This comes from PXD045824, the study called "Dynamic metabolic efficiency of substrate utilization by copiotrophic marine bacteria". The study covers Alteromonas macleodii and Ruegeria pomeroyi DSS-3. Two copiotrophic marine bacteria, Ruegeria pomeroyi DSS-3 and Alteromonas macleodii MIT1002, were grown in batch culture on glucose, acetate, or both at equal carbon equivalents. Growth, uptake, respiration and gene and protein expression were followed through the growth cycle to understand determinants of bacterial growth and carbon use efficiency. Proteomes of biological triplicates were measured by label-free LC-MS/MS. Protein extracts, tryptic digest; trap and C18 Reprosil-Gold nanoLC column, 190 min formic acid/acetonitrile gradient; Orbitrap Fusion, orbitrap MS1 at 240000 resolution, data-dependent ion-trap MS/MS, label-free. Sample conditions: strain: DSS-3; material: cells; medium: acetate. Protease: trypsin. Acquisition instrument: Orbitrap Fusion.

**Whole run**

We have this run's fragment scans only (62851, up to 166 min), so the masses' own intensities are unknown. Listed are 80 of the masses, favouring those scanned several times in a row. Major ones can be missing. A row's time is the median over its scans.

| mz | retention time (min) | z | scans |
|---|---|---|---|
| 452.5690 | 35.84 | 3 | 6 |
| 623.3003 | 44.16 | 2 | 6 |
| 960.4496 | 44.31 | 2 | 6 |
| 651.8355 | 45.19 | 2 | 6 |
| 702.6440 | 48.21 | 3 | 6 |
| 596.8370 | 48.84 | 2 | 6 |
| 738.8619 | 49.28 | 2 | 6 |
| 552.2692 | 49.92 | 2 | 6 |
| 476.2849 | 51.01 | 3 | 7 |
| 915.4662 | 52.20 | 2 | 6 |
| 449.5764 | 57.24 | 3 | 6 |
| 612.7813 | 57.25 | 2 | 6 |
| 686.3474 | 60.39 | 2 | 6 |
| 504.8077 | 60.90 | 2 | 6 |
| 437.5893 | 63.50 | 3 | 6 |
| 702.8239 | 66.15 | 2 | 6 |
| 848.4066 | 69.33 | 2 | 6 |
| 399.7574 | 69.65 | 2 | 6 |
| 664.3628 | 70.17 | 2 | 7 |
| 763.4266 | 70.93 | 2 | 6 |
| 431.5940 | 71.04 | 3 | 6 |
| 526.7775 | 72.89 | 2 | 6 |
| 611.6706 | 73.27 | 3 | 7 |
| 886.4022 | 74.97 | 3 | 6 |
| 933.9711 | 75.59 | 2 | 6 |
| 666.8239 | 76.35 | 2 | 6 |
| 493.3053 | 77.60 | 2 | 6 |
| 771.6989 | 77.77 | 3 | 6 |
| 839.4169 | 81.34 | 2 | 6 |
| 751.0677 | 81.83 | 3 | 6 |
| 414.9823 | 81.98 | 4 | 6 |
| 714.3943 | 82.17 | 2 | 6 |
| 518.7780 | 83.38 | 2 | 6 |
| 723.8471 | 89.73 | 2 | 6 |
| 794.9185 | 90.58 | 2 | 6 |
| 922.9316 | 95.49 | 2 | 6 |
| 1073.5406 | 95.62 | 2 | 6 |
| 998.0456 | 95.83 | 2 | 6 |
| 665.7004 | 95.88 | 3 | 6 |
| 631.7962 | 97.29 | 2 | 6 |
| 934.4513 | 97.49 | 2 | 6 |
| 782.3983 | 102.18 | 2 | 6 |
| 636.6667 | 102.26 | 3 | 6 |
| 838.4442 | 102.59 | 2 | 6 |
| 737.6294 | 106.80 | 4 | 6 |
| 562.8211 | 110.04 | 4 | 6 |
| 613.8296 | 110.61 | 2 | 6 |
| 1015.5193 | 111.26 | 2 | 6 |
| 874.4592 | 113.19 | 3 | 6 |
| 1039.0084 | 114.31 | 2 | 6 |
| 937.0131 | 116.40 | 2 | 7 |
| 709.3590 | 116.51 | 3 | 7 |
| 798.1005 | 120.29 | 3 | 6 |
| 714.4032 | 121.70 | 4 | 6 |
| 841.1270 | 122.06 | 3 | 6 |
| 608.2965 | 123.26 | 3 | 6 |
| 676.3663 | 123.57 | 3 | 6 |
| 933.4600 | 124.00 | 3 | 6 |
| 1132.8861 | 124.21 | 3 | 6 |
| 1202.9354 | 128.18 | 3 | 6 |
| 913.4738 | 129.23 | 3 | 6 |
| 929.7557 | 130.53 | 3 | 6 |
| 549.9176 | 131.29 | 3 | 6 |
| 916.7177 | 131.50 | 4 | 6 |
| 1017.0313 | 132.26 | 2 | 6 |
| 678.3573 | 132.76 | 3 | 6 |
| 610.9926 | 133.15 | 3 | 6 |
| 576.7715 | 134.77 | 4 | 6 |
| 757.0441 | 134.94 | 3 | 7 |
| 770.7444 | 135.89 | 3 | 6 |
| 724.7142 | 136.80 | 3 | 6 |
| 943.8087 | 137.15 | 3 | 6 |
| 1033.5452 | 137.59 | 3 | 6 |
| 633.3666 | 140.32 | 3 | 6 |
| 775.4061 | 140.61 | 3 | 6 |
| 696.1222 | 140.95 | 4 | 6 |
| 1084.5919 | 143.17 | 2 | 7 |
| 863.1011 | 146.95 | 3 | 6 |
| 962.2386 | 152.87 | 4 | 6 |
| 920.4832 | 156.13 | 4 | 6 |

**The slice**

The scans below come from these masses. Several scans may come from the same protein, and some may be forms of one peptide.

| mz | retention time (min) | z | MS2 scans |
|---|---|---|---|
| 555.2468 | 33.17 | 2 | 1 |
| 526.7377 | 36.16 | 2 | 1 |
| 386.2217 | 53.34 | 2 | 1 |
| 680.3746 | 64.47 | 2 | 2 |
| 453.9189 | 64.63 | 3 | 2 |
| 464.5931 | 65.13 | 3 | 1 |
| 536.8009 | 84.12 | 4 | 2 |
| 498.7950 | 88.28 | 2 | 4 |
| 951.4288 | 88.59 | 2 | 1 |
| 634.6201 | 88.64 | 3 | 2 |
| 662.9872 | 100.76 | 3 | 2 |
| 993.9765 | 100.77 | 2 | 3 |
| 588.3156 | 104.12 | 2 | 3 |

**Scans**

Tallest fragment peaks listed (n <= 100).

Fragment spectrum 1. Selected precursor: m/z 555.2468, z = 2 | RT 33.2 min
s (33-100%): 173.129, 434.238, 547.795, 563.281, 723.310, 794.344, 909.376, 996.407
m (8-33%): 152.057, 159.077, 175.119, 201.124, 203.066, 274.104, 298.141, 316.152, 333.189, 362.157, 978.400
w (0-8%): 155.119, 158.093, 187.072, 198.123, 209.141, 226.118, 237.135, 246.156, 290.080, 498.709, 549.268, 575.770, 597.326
Peak assignments:
y1-NH3 158.093
int(SA) 159.077
a2 173.129
y1 175.119
int(DA) 187.072
b2 201.124
int(SD) 203.066
y2 246.156
int(SDA) 274.104
int(C[Carbamidomethyl]E) 290.080
b3-H2O 298.141
b3 316.152
y3 333.189
y6 2+ 362.157
y4 434.238
y9 2+ 498.709
y5 563.281
y6 723.310
y7 794.344
y8 909.376
y9-H2O 978.400
y9 996.407
Match: LSDAC[Carbamidomethyl]ETSAR - high

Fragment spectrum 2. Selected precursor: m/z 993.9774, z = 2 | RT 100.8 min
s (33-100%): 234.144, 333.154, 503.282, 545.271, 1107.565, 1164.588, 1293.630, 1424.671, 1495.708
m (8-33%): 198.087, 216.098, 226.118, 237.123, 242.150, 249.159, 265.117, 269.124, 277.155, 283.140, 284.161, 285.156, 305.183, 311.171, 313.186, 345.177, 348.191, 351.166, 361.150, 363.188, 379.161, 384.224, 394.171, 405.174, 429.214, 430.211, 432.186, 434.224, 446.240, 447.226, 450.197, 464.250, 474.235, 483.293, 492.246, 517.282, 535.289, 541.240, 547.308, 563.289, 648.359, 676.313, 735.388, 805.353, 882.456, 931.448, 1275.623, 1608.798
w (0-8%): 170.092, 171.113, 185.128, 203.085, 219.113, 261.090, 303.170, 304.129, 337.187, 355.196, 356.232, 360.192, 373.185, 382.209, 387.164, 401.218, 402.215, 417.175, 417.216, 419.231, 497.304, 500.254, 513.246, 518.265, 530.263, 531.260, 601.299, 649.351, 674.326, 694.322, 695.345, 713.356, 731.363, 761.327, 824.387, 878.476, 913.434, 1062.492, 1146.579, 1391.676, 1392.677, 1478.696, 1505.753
Peak assignments:
int(LA) 185.128
b3-H2O 198.087
int(AM) 203.085
b3 216.098
int(PQ) 226.118
y2 234.144
int(TY-CO) 237.123
int(YL-CO) 249.159
int(ME) 261.090
int(TY) 265.117
int(YL) 277.155
int(GPQ) 283.140
y3-H2O 345.177
int(YLA) 348.191
a4 351.166
b4-H2O 361.150
y3 363.188
int(PQF) 373.185
b4 379.161
int(GPQF) 430.211
y4 434.224
a5 464.250
b5-H2O 474.235
b5 492.246
b6-H2O 545.271
y5 547.308
y6 648.359
b7-H2O 676.313
b7 694.322
y7 735.388
b8-H2O 805.353
y8 882.456
y10 1107.565
y11-H2O 1146.579
y11 1164.588
y12-H2O 1275.623
y12 1293.630
y13 1424.671
y14 1495.708
y15 1608.798
Match: GGTYLAMEGPQFSTLAESK - high
Probably mixed in: AVAAAVLGDGNAVEFVPTTGK [z=2] - b2 171.113, b3 242.150, y3 305.183, b4 313.186, b5 384.224, b6 483.293, y5 503.282, y14 1391.676

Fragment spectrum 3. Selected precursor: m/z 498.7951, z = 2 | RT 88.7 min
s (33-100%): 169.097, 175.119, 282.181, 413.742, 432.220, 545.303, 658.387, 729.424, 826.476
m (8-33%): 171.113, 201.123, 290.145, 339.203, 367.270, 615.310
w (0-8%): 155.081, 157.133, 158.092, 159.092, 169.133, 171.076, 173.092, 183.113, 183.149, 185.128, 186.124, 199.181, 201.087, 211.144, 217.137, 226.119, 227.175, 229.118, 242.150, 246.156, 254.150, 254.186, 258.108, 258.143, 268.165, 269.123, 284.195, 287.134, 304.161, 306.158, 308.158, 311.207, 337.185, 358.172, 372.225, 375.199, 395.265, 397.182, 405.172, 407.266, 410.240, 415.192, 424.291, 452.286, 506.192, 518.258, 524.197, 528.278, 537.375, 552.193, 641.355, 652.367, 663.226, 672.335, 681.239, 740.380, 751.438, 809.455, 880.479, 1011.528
Peak assignments:
int(AL-CO) 157.133
y1-NH3 158.092
int(PA) 169.097
b2 171.113
int(AE-CO) 173.092
y1 175.119
int(LP-CO) 183.149
int(AL) 185.128
int(LL-CO) 199.181
int(AE) 201.087
int(LP) 211.144
int(LL) 227.175
int(LGA) 242.150
int(GAE) 258.108
b3 268.165
int(LPA) 282.181
int(LLG) 284.195
y2-NH3 287.134
y2 304.161
a4 311.207
b4 339.203
y3-NH3 358.172
y3 375.199
int(LPAL) 395.265
y8 2+ 413.742
y4-NH3 415.192
a5 424.291
y4 432.220
b5 452.286
y5-NH3 528.278
y5 545.303
y6-NH3 641.355
y6 658.387
y7 729.424
y8-NH3 809.455
y8 826.476
Match: GLPALLGAER - high

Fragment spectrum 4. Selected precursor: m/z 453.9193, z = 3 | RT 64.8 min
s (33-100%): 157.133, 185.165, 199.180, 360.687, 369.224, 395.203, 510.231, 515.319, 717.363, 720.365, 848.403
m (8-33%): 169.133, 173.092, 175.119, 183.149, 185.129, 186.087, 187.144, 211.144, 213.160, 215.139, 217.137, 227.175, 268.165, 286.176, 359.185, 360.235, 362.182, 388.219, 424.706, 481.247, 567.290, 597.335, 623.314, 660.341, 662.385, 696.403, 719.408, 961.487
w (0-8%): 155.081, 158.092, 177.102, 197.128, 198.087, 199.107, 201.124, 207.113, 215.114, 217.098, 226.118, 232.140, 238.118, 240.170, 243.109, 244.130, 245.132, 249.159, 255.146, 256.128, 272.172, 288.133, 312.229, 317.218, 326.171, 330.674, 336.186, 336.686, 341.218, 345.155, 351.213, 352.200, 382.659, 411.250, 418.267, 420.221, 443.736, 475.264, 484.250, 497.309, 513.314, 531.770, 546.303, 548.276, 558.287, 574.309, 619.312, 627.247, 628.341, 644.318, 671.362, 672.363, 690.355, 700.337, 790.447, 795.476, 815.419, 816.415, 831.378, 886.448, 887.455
Peak assignments:
y1-NH3 158.092
y1 175.119
a2 199.180
y2-NH3 215.114
b2 227.175
y2 232.140
int(IAT-H2O) 268.165
int(IAT) 286.176
y6 2+ 330.674
y7 2+ 359.185
y3 360.235
y8 2+ 424.706
y4 475.264
y9 2+ 481.247
y10 2+ 531.770
y5 546.303
y11-H2O 2+ 558.287
y11 2+ 567.290
y6 660.341
y7-NH3 700.337
y7 717.363
y8-NH3 831.378
y8 848.403
y9 961.487
Match: IIATLMGNADKGR - high
Probably mixed in: GGAGFPTGLK [z=2] - b3 186.087, b4 243.109, y3 317.218, y4 418.267, y5 515.319, y6 662.385, y7 719.408, y8 790.447

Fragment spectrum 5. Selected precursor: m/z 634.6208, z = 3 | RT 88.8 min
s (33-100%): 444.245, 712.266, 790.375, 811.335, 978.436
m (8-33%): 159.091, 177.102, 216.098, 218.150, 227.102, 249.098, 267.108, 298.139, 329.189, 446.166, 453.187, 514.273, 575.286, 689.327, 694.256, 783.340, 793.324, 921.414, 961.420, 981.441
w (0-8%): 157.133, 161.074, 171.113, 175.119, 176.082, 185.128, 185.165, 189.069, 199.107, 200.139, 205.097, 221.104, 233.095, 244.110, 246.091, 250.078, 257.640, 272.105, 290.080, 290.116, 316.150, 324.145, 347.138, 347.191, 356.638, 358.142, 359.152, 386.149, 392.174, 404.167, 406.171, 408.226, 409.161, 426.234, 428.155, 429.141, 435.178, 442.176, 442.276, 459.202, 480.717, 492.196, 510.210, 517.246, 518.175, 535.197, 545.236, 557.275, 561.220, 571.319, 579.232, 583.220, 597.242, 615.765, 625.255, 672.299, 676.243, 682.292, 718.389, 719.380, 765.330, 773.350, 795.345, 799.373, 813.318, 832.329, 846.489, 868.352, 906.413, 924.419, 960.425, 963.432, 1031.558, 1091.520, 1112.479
Peak assignments:
immonium W 159.091
int(GM-CO) 161.074
int(IG) 171.113
int(GM) 189.069
int(PE-CO) 199.107
y2-H2O 200.139
int(TN) 216.098
y2 218.150
int(PE) 227.102
int(MT) 233.095
int(NM) 246.091
b2-H2O 249.098
b2 267.108
b5-H2O 2+ 290.116
int(PEA) 298.139
int(HW) 324.145
int(MTN) 347.138
y3 347.191
b6 2+ 356.638
int(MPE) 358.142
b7 2+ 406.171
y4-H2O 426.234
b3-H2O 435.178
y4 444.245
int(WGSD) 446.166
b3 453.187
y9-H2O 2+ 480.717
b4-H2O 492.196
b4 510.210
y5-H2O 557.275
y5 575.286
b5-H2O 579.232
b5 597.242
y6-NH3 672.299
y6 689.327
b6-H2O 694.256
b6 712.266
y7-NH3 773.350
a7 783.340
y7 790.375
b7-H2O 793.324
b7 811.335
b8-H2O 906.413
y8 921.414
b8 924.419
y9-H2O 960.425
y9-H2O isotope 961.420
b9-H2O 963.432
y9 978.436
b9 981.441
y10 1091.520
b10 1112.479
Match: EHWGSDVIGMTNMPEAK - high

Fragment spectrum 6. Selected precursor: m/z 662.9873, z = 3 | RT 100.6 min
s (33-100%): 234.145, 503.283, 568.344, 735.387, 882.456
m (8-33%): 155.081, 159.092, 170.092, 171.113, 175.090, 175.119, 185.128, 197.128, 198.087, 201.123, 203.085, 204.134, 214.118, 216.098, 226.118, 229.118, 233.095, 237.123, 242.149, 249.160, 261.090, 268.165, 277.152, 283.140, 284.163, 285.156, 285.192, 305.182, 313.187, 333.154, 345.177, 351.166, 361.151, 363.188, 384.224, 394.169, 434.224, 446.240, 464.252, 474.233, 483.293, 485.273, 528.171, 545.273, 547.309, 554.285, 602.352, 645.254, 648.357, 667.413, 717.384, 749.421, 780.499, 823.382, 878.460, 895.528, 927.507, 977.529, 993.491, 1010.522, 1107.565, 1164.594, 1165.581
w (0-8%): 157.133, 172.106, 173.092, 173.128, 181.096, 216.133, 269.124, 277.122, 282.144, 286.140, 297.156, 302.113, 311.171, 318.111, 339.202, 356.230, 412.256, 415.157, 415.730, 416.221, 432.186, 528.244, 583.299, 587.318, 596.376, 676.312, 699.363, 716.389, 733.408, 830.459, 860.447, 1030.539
Same neutral mass as scan 2, in a different charge state and at about the same time. Recurring here: that scan's y3, y4, y5, y6, y7, y8, y10 and y11.
Peak assignments:
y3-H2O 2+ 173.092
b3-H2O 198.087
b3 216.098
y2-H2O 216.133
y2 234.145
int(GPQ) 283.140
int(MEG) 318.111
y3-H2O 345.177
b4-H2O 361.151
y3 363.188
y4 434.224
b5-H2O 474.233
b6-H2O 545.273
y5 547.309
y10 2+ 554.285
y6 648.357
b7-H2O 676.312
y7-H2O 717.384
y7 735.387
y8 882.456
y9-NH3 993.491
y9 1010.522
y10 1107.565
y11 1164.594
Match: GGTYLAMEGPQFSTLAESK - high
Probably mixed in: AVAAAVLGDGNAVEFVPTTGK [z=3] - b2 171.113, y2 204.134, b3 242.149, y3 305.182, b4 313.187, b5 384.224, b6 483.293, y5 503.283, b7 596.376, y6 602.352, y7 749.421, y8 878.460, y9 977.529

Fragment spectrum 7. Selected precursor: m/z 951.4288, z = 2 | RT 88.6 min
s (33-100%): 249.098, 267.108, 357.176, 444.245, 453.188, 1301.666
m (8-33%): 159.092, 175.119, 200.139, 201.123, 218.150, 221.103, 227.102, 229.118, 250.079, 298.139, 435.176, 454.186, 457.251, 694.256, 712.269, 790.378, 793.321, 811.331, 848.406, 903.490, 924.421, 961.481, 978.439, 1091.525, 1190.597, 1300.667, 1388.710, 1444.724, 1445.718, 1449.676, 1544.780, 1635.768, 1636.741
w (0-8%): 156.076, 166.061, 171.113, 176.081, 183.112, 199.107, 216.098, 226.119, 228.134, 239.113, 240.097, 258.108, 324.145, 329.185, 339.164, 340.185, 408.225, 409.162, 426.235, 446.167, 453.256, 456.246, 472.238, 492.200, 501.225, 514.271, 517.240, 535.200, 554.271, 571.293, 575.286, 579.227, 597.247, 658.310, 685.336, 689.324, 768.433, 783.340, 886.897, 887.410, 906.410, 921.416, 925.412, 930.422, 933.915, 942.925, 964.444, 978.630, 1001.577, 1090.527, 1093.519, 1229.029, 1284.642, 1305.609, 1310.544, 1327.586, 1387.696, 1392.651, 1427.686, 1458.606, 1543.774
Same neutral mass as scan 5, in a different charge state and at about the same time. Shared peaks include that scan's y2, y4, y5, y6, y7, y8, y9 and y10.
Peak assignments:
immonium W 159.092
int(IG) 171.113
int(PE-CO) 199.107
y2-H2O 200.139
y2-NH3 201.123
int(TN) 216.098
y2 218.150
int(PE) 227.102
a2 239.113
b2-H2O 249.098
b2 267.108
int(PEA) 298.139
int(HW) 324.145
y3-H2O 329.185
y4-H2O 426.235
b3-H2O 435.176
y4 444.245
int(WGSD) 446.167
b3 453.188
b4-H2O 492.200
y5 575.286
b5-H2O 579.227
b5 597.247
y6 689.324
b6-H2O 694.256
b6 712.269
a7 783.340
y7 790.378
b7-H2O 793.321
b7 811.331
y16 2+ 886.897
b8-H2O 906.410
y8 921.416
b8 924.421
precursor-NH3 2+ 942.925
y9 978.439
y10 1091.525
y11 1190.597
y12 1305.609
b12-NH3 1310.544
b12 1327.586
y13 1392.651
y14 1449.676
b13 1458.606
y15 1635.768
Match: EHWGSDVIGMTNMPEAK - high

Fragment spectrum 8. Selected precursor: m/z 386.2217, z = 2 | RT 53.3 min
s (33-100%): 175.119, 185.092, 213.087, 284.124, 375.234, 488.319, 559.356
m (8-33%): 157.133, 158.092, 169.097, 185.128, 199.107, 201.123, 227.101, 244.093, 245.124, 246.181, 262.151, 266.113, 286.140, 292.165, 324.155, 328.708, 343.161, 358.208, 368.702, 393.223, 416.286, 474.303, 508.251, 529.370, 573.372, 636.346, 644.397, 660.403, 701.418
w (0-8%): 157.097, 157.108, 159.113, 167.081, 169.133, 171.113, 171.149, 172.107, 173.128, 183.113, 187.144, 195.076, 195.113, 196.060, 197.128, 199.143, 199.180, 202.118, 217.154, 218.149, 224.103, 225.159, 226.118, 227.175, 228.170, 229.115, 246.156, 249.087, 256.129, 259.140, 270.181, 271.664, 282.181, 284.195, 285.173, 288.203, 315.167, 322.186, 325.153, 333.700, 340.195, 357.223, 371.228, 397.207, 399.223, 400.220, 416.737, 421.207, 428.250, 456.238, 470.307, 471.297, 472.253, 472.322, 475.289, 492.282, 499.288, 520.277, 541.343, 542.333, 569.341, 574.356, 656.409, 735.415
Peak assignments:
y1-H2O 157.108
int(AL-CO) 157.133
y1-NH3 158.092
int(PA) 169.097
int(LS-CO) 173.128
y1 175.119
int(LS-H2O) 183.113
a2 185.092
int(AL) 185.128
b2-H2O 195.076
int(LL-CO) 199.180
int(LS) 201.123
b2 213.087
int(LL) 227.175
y2-NH3 245.124
a3 256.129
y2 262.151
b3-H2O 266.113
int(PAL) 282.181
b3 284.124
y6 2+ 328.708
y3-H2O 357.223
y3-NH3 358.208
y3 375.234
b4 397.207
y4-H2O 470.307
y4-NH3 471.297
y4 488.319
b5-H2O 492.282
y5-H2O 541.343
y5-NH3 542.333
y5 559.356
y6 656.409
Match: DPALLSR - high
Probably mixed in: AGDLGIVK [z=2] - b3 244.093, y2 246.181, y4 416.286, y5 529.370, y6 644.397, y7 701.418

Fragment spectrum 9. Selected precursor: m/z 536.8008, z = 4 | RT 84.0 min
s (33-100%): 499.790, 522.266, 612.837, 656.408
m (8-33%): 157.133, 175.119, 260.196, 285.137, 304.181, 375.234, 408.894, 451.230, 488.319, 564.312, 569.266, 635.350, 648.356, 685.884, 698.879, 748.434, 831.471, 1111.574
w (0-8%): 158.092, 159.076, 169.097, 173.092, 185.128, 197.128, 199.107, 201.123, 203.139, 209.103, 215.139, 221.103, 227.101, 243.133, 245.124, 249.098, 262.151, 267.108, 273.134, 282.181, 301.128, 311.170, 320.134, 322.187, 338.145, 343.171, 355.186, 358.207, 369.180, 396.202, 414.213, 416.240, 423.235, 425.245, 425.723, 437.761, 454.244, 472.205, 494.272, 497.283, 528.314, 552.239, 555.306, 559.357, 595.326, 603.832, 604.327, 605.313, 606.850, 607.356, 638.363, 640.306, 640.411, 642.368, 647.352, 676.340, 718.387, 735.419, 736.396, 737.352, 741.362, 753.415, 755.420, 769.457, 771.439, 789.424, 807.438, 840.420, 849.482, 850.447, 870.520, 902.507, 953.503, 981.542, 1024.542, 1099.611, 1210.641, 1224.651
Relative to scan 8, the neutral mass is about 1372.75 Da heavier. Shared peaks include that scan's y1, y2, y3, y4, y5 and y6.
Peak assignments:
a2 157.133
y1-NH3 158.092
int(AP) 169.097
int(TA) 173.092
y1 175.119
b2 185.128
int(LT-H2O) 197.128
int(PE-CO) 199.107
int(LS) 201.123
int(HA) 209.103
int(LT) 215.139
int(PE) 227.101
int(LE) 243.133
y2-NH3 245.124
int(EH-H2O) 249.098
y2 262.151
int(EH) 267.108
int(PAL) 282.181
int(EHA-H2O) 320.134
int(HAI) 322.187
int(EHA) 338.145
int(ARD) 343.171
y3-NH3 358.207
y3 375.234
y11 3+ 408.894
b8-H2O 2+ 416.240
a4 423.235
b8 2+ 425.245
b4 451.230
y4 488.319
a5 494.272
y9 2+ 499.790
b5 522.266
y10-H2O 2+ 555.306
y5 559.357
y10 2+ 564.312
int(PEARD) 569.266
y11-H2O 2+ 603.832
y11-NH3 2+ 604.327
a6 607.356
y11 2+ 612.837
b6 635.350
y12 2+ 648.356
y6 656.408
y13 2+ 698.879
b7 748.434
y14 2+ 755.420
y7 771.439
b8-H2O 831.471
b8 849.482
b9-H2O 902.507
y9-NH3 981.542
Match: ALEHAILTAPEARDPALLSR - high
Probably mixed in: HYIPEVTEVRPVAV [z=3] - b2 301.128, b3 414.213, b5 640.306, y6 640.411, y7 769.457, b7 840.420

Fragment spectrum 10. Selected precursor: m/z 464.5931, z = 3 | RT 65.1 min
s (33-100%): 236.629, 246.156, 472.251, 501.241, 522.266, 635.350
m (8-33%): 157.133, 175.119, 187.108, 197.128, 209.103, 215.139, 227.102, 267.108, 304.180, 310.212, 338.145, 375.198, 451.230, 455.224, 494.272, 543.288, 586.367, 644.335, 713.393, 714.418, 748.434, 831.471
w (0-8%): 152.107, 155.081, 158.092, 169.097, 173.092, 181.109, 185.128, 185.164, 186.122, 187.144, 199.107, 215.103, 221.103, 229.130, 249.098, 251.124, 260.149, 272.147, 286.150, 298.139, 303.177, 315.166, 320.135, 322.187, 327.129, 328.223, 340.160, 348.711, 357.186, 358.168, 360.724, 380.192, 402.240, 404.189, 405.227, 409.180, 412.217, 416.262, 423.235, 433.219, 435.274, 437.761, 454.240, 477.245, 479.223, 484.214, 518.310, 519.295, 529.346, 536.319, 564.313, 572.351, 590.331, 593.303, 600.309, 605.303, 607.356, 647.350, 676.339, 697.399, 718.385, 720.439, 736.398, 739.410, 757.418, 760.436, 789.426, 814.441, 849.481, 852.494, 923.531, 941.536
Compared with scan 9, the neutral mass is about 752.42 Da lighter. Shared peaks include scan 9's b2, b4, b5, b6, b7, b8 and y1. Moved by the same mass, divided by the ion's charge: that scan's y11 2+ to 236.629 (y4 2+ here), y12 2+ to 272.147 (y5 2+ here).
Peak assignments:
int(TA-H2O) 155.081
a2 157.133
y1-NH3 158.092
int(AP) 169.097
int(TA) 173.092
y1 175.119
int(HA-CO) 181.109
b2 185.128
int(LT-CO) 187.144
int(LT-H2O) 197.128
int(PE-CO) 199.107
int(HA) 209.103
int(LT) 215.139
int(PE) 227.102
y2-NH3 229.130
y4 2+ 236.629
y2 246.156
int(EH-H2O) 249.098
int(EH) 267.108
y5 2+ 272.147
int(APE) 298.139
int(ILT-H2O) 310.212
int(EHA-H2O) 320.135
int(HAI) 322.187
int(ILT) 328.223
int(EHA) 338.145
y3-H2O 357.186
y3-NH3 358.168
y3 375.198
int(LEH) 380.192
a4 423.235
b4-H2O 433.219
int(HAIL) 435.274
b4 451.230
y4-H2O 454.240
y4-NH3 455.224
y4 472.251
a5 494.272
b5 522.266
y5 543.288
a6 607.356
b6 635.350
y6 644.335
a7 720.439
y7-H2O 739.410
b7 748.434
y7 757.418
b8-H2O 831.471
b8 849.481
y8-H2O 852.494
y9-H2O 923.531
y9 941.536
Match: ALEHAILTAPEAR - high

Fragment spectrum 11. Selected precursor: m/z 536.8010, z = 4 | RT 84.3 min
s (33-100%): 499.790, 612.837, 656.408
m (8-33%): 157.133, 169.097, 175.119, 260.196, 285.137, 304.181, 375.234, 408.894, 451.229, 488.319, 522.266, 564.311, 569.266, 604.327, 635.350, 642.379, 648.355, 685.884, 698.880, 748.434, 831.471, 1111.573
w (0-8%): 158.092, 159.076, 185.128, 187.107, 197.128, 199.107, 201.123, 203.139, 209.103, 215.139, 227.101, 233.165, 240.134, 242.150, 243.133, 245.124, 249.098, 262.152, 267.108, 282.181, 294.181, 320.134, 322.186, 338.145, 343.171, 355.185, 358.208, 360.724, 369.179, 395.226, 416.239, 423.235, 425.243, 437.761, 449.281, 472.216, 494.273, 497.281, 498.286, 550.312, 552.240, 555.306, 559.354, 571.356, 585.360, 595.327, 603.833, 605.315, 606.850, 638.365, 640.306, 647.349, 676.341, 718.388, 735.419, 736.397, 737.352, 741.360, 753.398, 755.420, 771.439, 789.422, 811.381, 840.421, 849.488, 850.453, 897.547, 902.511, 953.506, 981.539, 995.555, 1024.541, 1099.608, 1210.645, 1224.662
Same precursor as scan 9 and at about the same time. The peaks in common include scan 9's y7, y9 2+, y10 2+, y11 2+, y11 3+, y12 2+, y13 2+ and y14 2+.
Peak assignments:
a2 157.133
y1-NH3 158.092
int(AP) 169.097
y1 175.119
b2 185.128
int(LT-H2O) 197.128
int(PE-CO) 199.107
int(LS) 201.123
int(HA) 209.103
int(LT) 215.139
int(PE) 227.101
int(LE) 243.133
y2-NH3 245.124
int(EH-H2O) 249.098
y2 262.152
int(EH) 267.108
int(PAL) 282.181
int(EHA-H2O) 320.134
int(HAI) 322.186
int(EHA) 338.145
int(ARD) 343.171
y3-NH3 358.208
int(APEA) 369.179
y3 375.234
y11 3+ 408.894
b8-H2O 2+ 416.239
a4 423.235
b8 2+ 425.243
b4 451.229
int(EARD) 472.216
y4 488.319
a5 494.273
y9 2+ 499.790
b5 522.266
y10-H2O 2+ 555.306
y5 559.354
y10 2+ 564.311
int(PEARD) 569.266
y11-H2O 2+ 603.833
y11-NH3 2+ 604.327
y11 2+ 612.837
b6 635.350
y12 2+ 648.355
y6 656.408
y13 2+ 698.880
b7 748.434
y14 2+ 755.420
y7 771.439
b8-H2O 831.471
b8 849.488
b9-H2O 902.511
y9-NH3 981.539
y11 1224.662
Match: ALEHAILTAPEARDPALLSR - high

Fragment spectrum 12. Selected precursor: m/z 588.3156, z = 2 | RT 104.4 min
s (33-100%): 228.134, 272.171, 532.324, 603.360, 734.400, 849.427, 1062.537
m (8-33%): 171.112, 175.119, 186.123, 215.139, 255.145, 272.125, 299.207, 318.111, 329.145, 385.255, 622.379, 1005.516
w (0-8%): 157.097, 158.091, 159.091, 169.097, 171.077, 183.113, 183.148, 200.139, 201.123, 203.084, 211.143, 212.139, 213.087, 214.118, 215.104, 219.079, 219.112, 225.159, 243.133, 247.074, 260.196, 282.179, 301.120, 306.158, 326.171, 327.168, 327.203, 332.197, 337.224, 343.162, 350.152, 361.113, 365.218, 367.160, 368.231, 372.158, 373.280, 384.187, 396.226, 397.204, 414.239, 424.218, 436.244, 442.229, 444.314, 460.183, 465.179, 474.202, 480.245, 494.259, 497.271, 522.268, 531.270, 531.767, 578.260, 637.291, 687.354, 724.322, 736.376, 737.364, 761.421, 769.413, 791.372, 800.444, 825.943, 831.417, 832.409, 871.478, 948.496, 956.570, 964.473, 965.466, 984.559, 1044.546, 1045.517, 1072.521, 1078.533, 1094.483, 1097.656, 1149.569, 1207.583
Peak assignments:
int(GV) 157.097
y1-NH3 158.091
b2 171.112
y1 175.119
int(LP-CO) 183.148
a3 200.139
int(MA) 203.084
int(LP) 211.143
int(GGV) 214.118
int(VD) 215.104
int(DM-CO) 219.079
int(AF) 219.112
b3 228.134
int(DM) 247.074
y2-NH3 255.145
int(GVD) 272.125
y2 272.171
a4 299.207
int(DMA) 318.111
b4 327.203
int(GGVD) 329.145
int(AFL) 332.197
int(MAF) 350.152
y3-NH3 368.231
y3 385.255
b5-H2O 424.218
b5 442.229
int(DMAF) 465.179
y9-H2O 2+ 494.259
y4 532.324
y5 603.360
y6 734.400
b8 791.372
y7-H2O 831.417
y7 849.427
y8 948.496
y9 1005.516
y10-NH3 1045.517
y10 1062.537
Match: LGGVDMAFLPR - high

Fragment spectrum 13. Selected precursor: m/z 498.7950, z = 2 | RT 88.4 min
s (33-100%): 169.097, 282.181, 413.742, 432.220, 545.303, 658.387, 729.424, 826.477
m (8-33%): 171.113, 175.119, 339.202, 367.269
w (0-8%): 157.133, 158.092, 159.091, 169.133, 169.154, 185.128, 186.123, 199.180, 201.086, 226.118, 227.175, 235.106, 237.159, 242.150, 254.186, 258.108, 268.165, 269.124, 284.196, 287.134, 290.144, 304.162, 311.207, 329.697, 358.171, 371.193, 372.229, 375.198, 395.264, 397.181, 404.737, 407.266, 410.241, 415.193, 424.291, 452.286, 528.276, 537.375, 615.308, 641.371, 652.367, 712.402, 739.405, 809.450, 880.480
The same precursor as scan 3 and at about the same time. Shared peaks include scan 3's y2, y3, y4, y5, y6, y7, y8 and y8 2+.
Peak assignments:
int(AL-CO) 157.133
y1-NH3 158.092
int(PA) 169.097
b2 171.113
y1 175.119
int(AL) 185.128
int(LL-CO) 199.180
int(AE) 201.086
int(LL) 227.175
int(LGA) 242.150
int(GAE) 258.108
b3 268.165
int(LPA) 282.181
int(LLG) 284.196
y2-NH3 287.134
y2 304.162
a4 311.207
y6 2+ 329.697
b4 339.202
y3-NH3 358.171
int(LGAE) 371.193
y3 375.198
int(LPAL) 395.264
y8-H2O 2+ 404.737
y8 2+ 413.742
y4-NH3 415.193
a5 424.291
y4 432.220
b5 452.286
y5-NH3 528.276
y5 545.303
y6 658.387
y7-NH3 712.402
y7 729.424
y8-NH3 809.450
y8 826.477
Match: GLPALLGAER - high

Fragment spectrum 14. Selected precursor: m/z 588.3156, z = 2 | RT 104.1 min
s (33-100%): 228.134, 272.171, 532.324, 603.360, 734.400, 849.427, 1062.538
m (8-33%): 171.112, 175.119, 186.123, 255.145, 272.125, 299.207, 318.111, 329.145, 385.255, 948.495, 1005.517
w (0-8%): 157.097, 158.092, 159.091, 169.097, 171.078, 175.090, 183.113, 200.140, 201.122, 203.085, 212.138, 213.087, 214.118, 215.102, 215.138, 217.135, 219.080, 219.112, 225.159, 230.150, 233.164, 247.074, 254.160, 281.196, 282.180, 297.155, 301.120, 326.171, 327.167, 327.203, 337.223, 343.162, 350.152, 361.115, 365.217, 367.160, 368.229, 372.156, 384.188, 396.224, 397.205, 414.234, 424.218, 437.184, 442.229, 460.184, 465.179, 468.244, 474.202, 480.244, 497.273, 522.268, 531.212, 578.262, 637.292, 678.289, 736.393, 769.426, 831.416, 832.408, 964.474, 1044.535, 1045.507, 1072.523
Same precursor as scan 12 and at about the same time. Recurring here: scan 12's y3, y4, y5, y6, y7, y8, y9 and y10.
Peak assignments:
int(GV) 157.097
y1-NH3 158.092
b2 171.112
int(MA-CO) 175.090
y1 175.119
a3 200.140
int(MA) 203.085
int(GGV) 214.118
int(VD) 215.102
int(DM-CO) 219.080
int(AF) 219.112
b3 228.134
int(DM) 247.074
y2-H2O 254.160
y2-NH3 255.145
int(GVD) 272.125
y2 272.171
a4 299.207
int(DMA) 318.111
b4 327.203
int(GGVD) 329.145
int(MAF) 350.152
y3-NH3 368.229
y3 385.255
a5 414.234
b5-H2O 424.218
b5 442.229
int(DMAF) 465.179
y4 532.324
y5 603.360
y6 734.400
y7-H2O 831.416
y7-NH3 832.408
y7 849.427
y8 948.495
y9 1005.517
y10-H2O 1044.535
y10-NH3 1045.507
y10 1062.538
Match: LGGVDMAFLPR - high

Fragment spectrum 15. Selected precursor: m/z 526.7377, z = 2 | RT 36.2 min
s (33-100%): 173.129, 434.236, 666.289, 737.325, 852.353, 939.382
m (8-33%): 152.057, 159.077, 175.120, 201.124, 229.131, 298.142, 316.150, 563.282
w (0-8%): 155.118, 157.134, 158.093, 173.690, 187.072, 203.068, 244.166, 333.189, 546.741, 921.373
Against scan 1, the neutral mass is about 57.02 Da lighter. Recurring here: that scan's b2, b3, y1, y3, y4 and y5. Shifted by that mass: scan 1's y6 to 666.289, y7 to 737.325, y8 to 852.353, y9 to 939.382.
Peak assignments:
y1-NH3 158.093
int(SA) 159.077
a2 173.129
y1 175.120
int(DA) 187.072
b2 201.124
int(SD) 203.068
y2-NH3 229.131
b3-H2O 298.142
b3 316.150
y3 333.189
y4 434.236
y5 563.282
y6 666.289
y7 737.325
y8 852.353
y9-H2O 921.373
y9 939.382
Match: LSDACETSAR - high

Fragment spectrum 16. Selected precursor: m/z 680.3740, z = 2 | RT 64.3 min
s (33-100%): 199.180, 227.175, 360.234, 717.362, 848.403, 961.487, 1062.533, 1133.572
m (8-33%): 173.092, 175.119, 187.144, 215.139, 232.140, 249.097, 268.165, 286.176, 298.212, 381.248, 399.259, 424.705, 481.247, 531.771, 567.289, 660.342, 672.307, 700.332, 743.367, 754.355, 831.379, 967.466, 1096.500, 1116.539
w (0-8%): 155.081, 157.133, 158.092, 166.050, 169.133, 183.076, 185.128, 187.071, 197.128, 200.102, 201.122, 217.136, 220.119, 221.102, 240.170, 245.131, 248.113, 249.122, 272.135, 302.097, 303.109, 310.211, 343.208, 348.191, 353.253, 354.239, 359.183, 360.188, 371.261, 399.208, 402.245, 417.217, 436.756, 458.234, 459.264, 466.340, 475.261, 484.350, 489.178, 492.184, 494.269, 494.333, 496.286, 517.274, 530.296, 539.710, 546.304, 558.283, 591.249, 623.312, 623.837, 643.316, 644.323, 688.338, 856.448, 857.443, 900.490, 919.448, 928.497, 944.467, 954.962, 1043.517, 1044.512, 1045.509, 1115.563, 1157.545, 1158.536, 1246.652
The same neutral mass as scan 4, in a different charge state and at about the same time. Shared peaks include that scan's y7, y7 2+, y8, y8 2+, y9, y9 2+, y10 2+ and y11 2+.
Peak assignments:
int(AT-H2O) 155.081
int(IA-CO) 157.133
y1-NH3 158.092
int(AT) 173.092
y1 175.119
int(IA) 185.128
int(AD) 187.071
int(TL-CO) 187.144
int(TL-H2O) 197.128
a2 199.180
int(TL) 215.139
int(LM-CO) 217.136
b2 227.175
y2 232.140
int(LM) 245.131
int(IAT-H2O) 268.165
int(IAT) 286.176
b3 298.212
y3-NH3 343.208
y7 2+ 359.183
y3 360.234
b4-H2O 381.248
b4 399.259
int(ATLM) 417.217
y8 2+ 424.705
y4-NH3 458.234
y4 475.261
y9 2+ 481.247
b5-H2O 494.333
y10 2+ 531.771
y5 546.304
y11-H2O 2+ 558.283
y11 2+ 567.289
y12 2+ 623.837
y6-NH3 643.316
y6 660.342
y7-NH3 700.332
y7 717.362
y8-NH3 831.379
y8 848.403
y9-NH3 944.467
y9 961.487
y10-NH3 1045.509
y10 1062.533
y11-H2O 1115.563
y11-NH3 1116.539
y11 1133.572
y12 1246.652
Match: IIATLMGNADKGR - high

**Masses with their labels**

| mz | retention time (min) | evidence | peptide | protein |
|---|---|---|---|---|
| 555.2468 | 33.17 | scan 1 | LSDAC[Carbamidomethyl]ETSAR | mtaP |
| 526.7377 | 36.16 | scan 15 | LSDACETSAR | mtaP |
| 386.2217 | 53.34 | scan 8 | DPALLSR | mtaP |
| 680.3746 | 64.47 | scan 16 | IIATLMGNADKGR | mtaP |
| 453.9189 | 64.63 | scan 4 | IIATLMGNADKGR | mtaP |
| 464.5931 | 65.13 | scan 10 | ALEHAILTAPEAR | mtaP |
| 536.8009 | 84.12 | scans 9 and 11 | ALEHAILTAPEARDPALLSR | mtaP |
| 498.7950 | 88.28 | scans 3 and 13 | GLPALLGAER | mtaP |
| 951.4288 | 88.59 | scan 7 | EHWGSDVIGMTNMPEAK | mtaP |
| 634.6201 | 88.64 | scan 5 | EHWGSDVIGMTNMPEAK | mtaP |
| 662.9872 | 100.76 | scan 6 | GGTYLAMEGPQFSTLAESK | mtaP |
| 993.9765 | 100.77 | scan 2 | GGTYLAMEGPQFSTLAESK | mtaP |
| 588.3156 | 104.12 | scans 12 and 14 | LGGVDMAFLPR | mtaP |

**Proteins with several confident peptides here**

- Scans 1, 2, 3, 4, 5, 6, 7, 8, 9, 10, 11, 12, 13, 14, 15 and 16: 9 peptides of S-methyl-5'-thioadenosine phosphorylase (mtaP, Q5LNZ2). These scans cover residues 44-54, 137-146, 155-173, 177-193, 226-238, 243-252 and 262-281 of its 290 residues.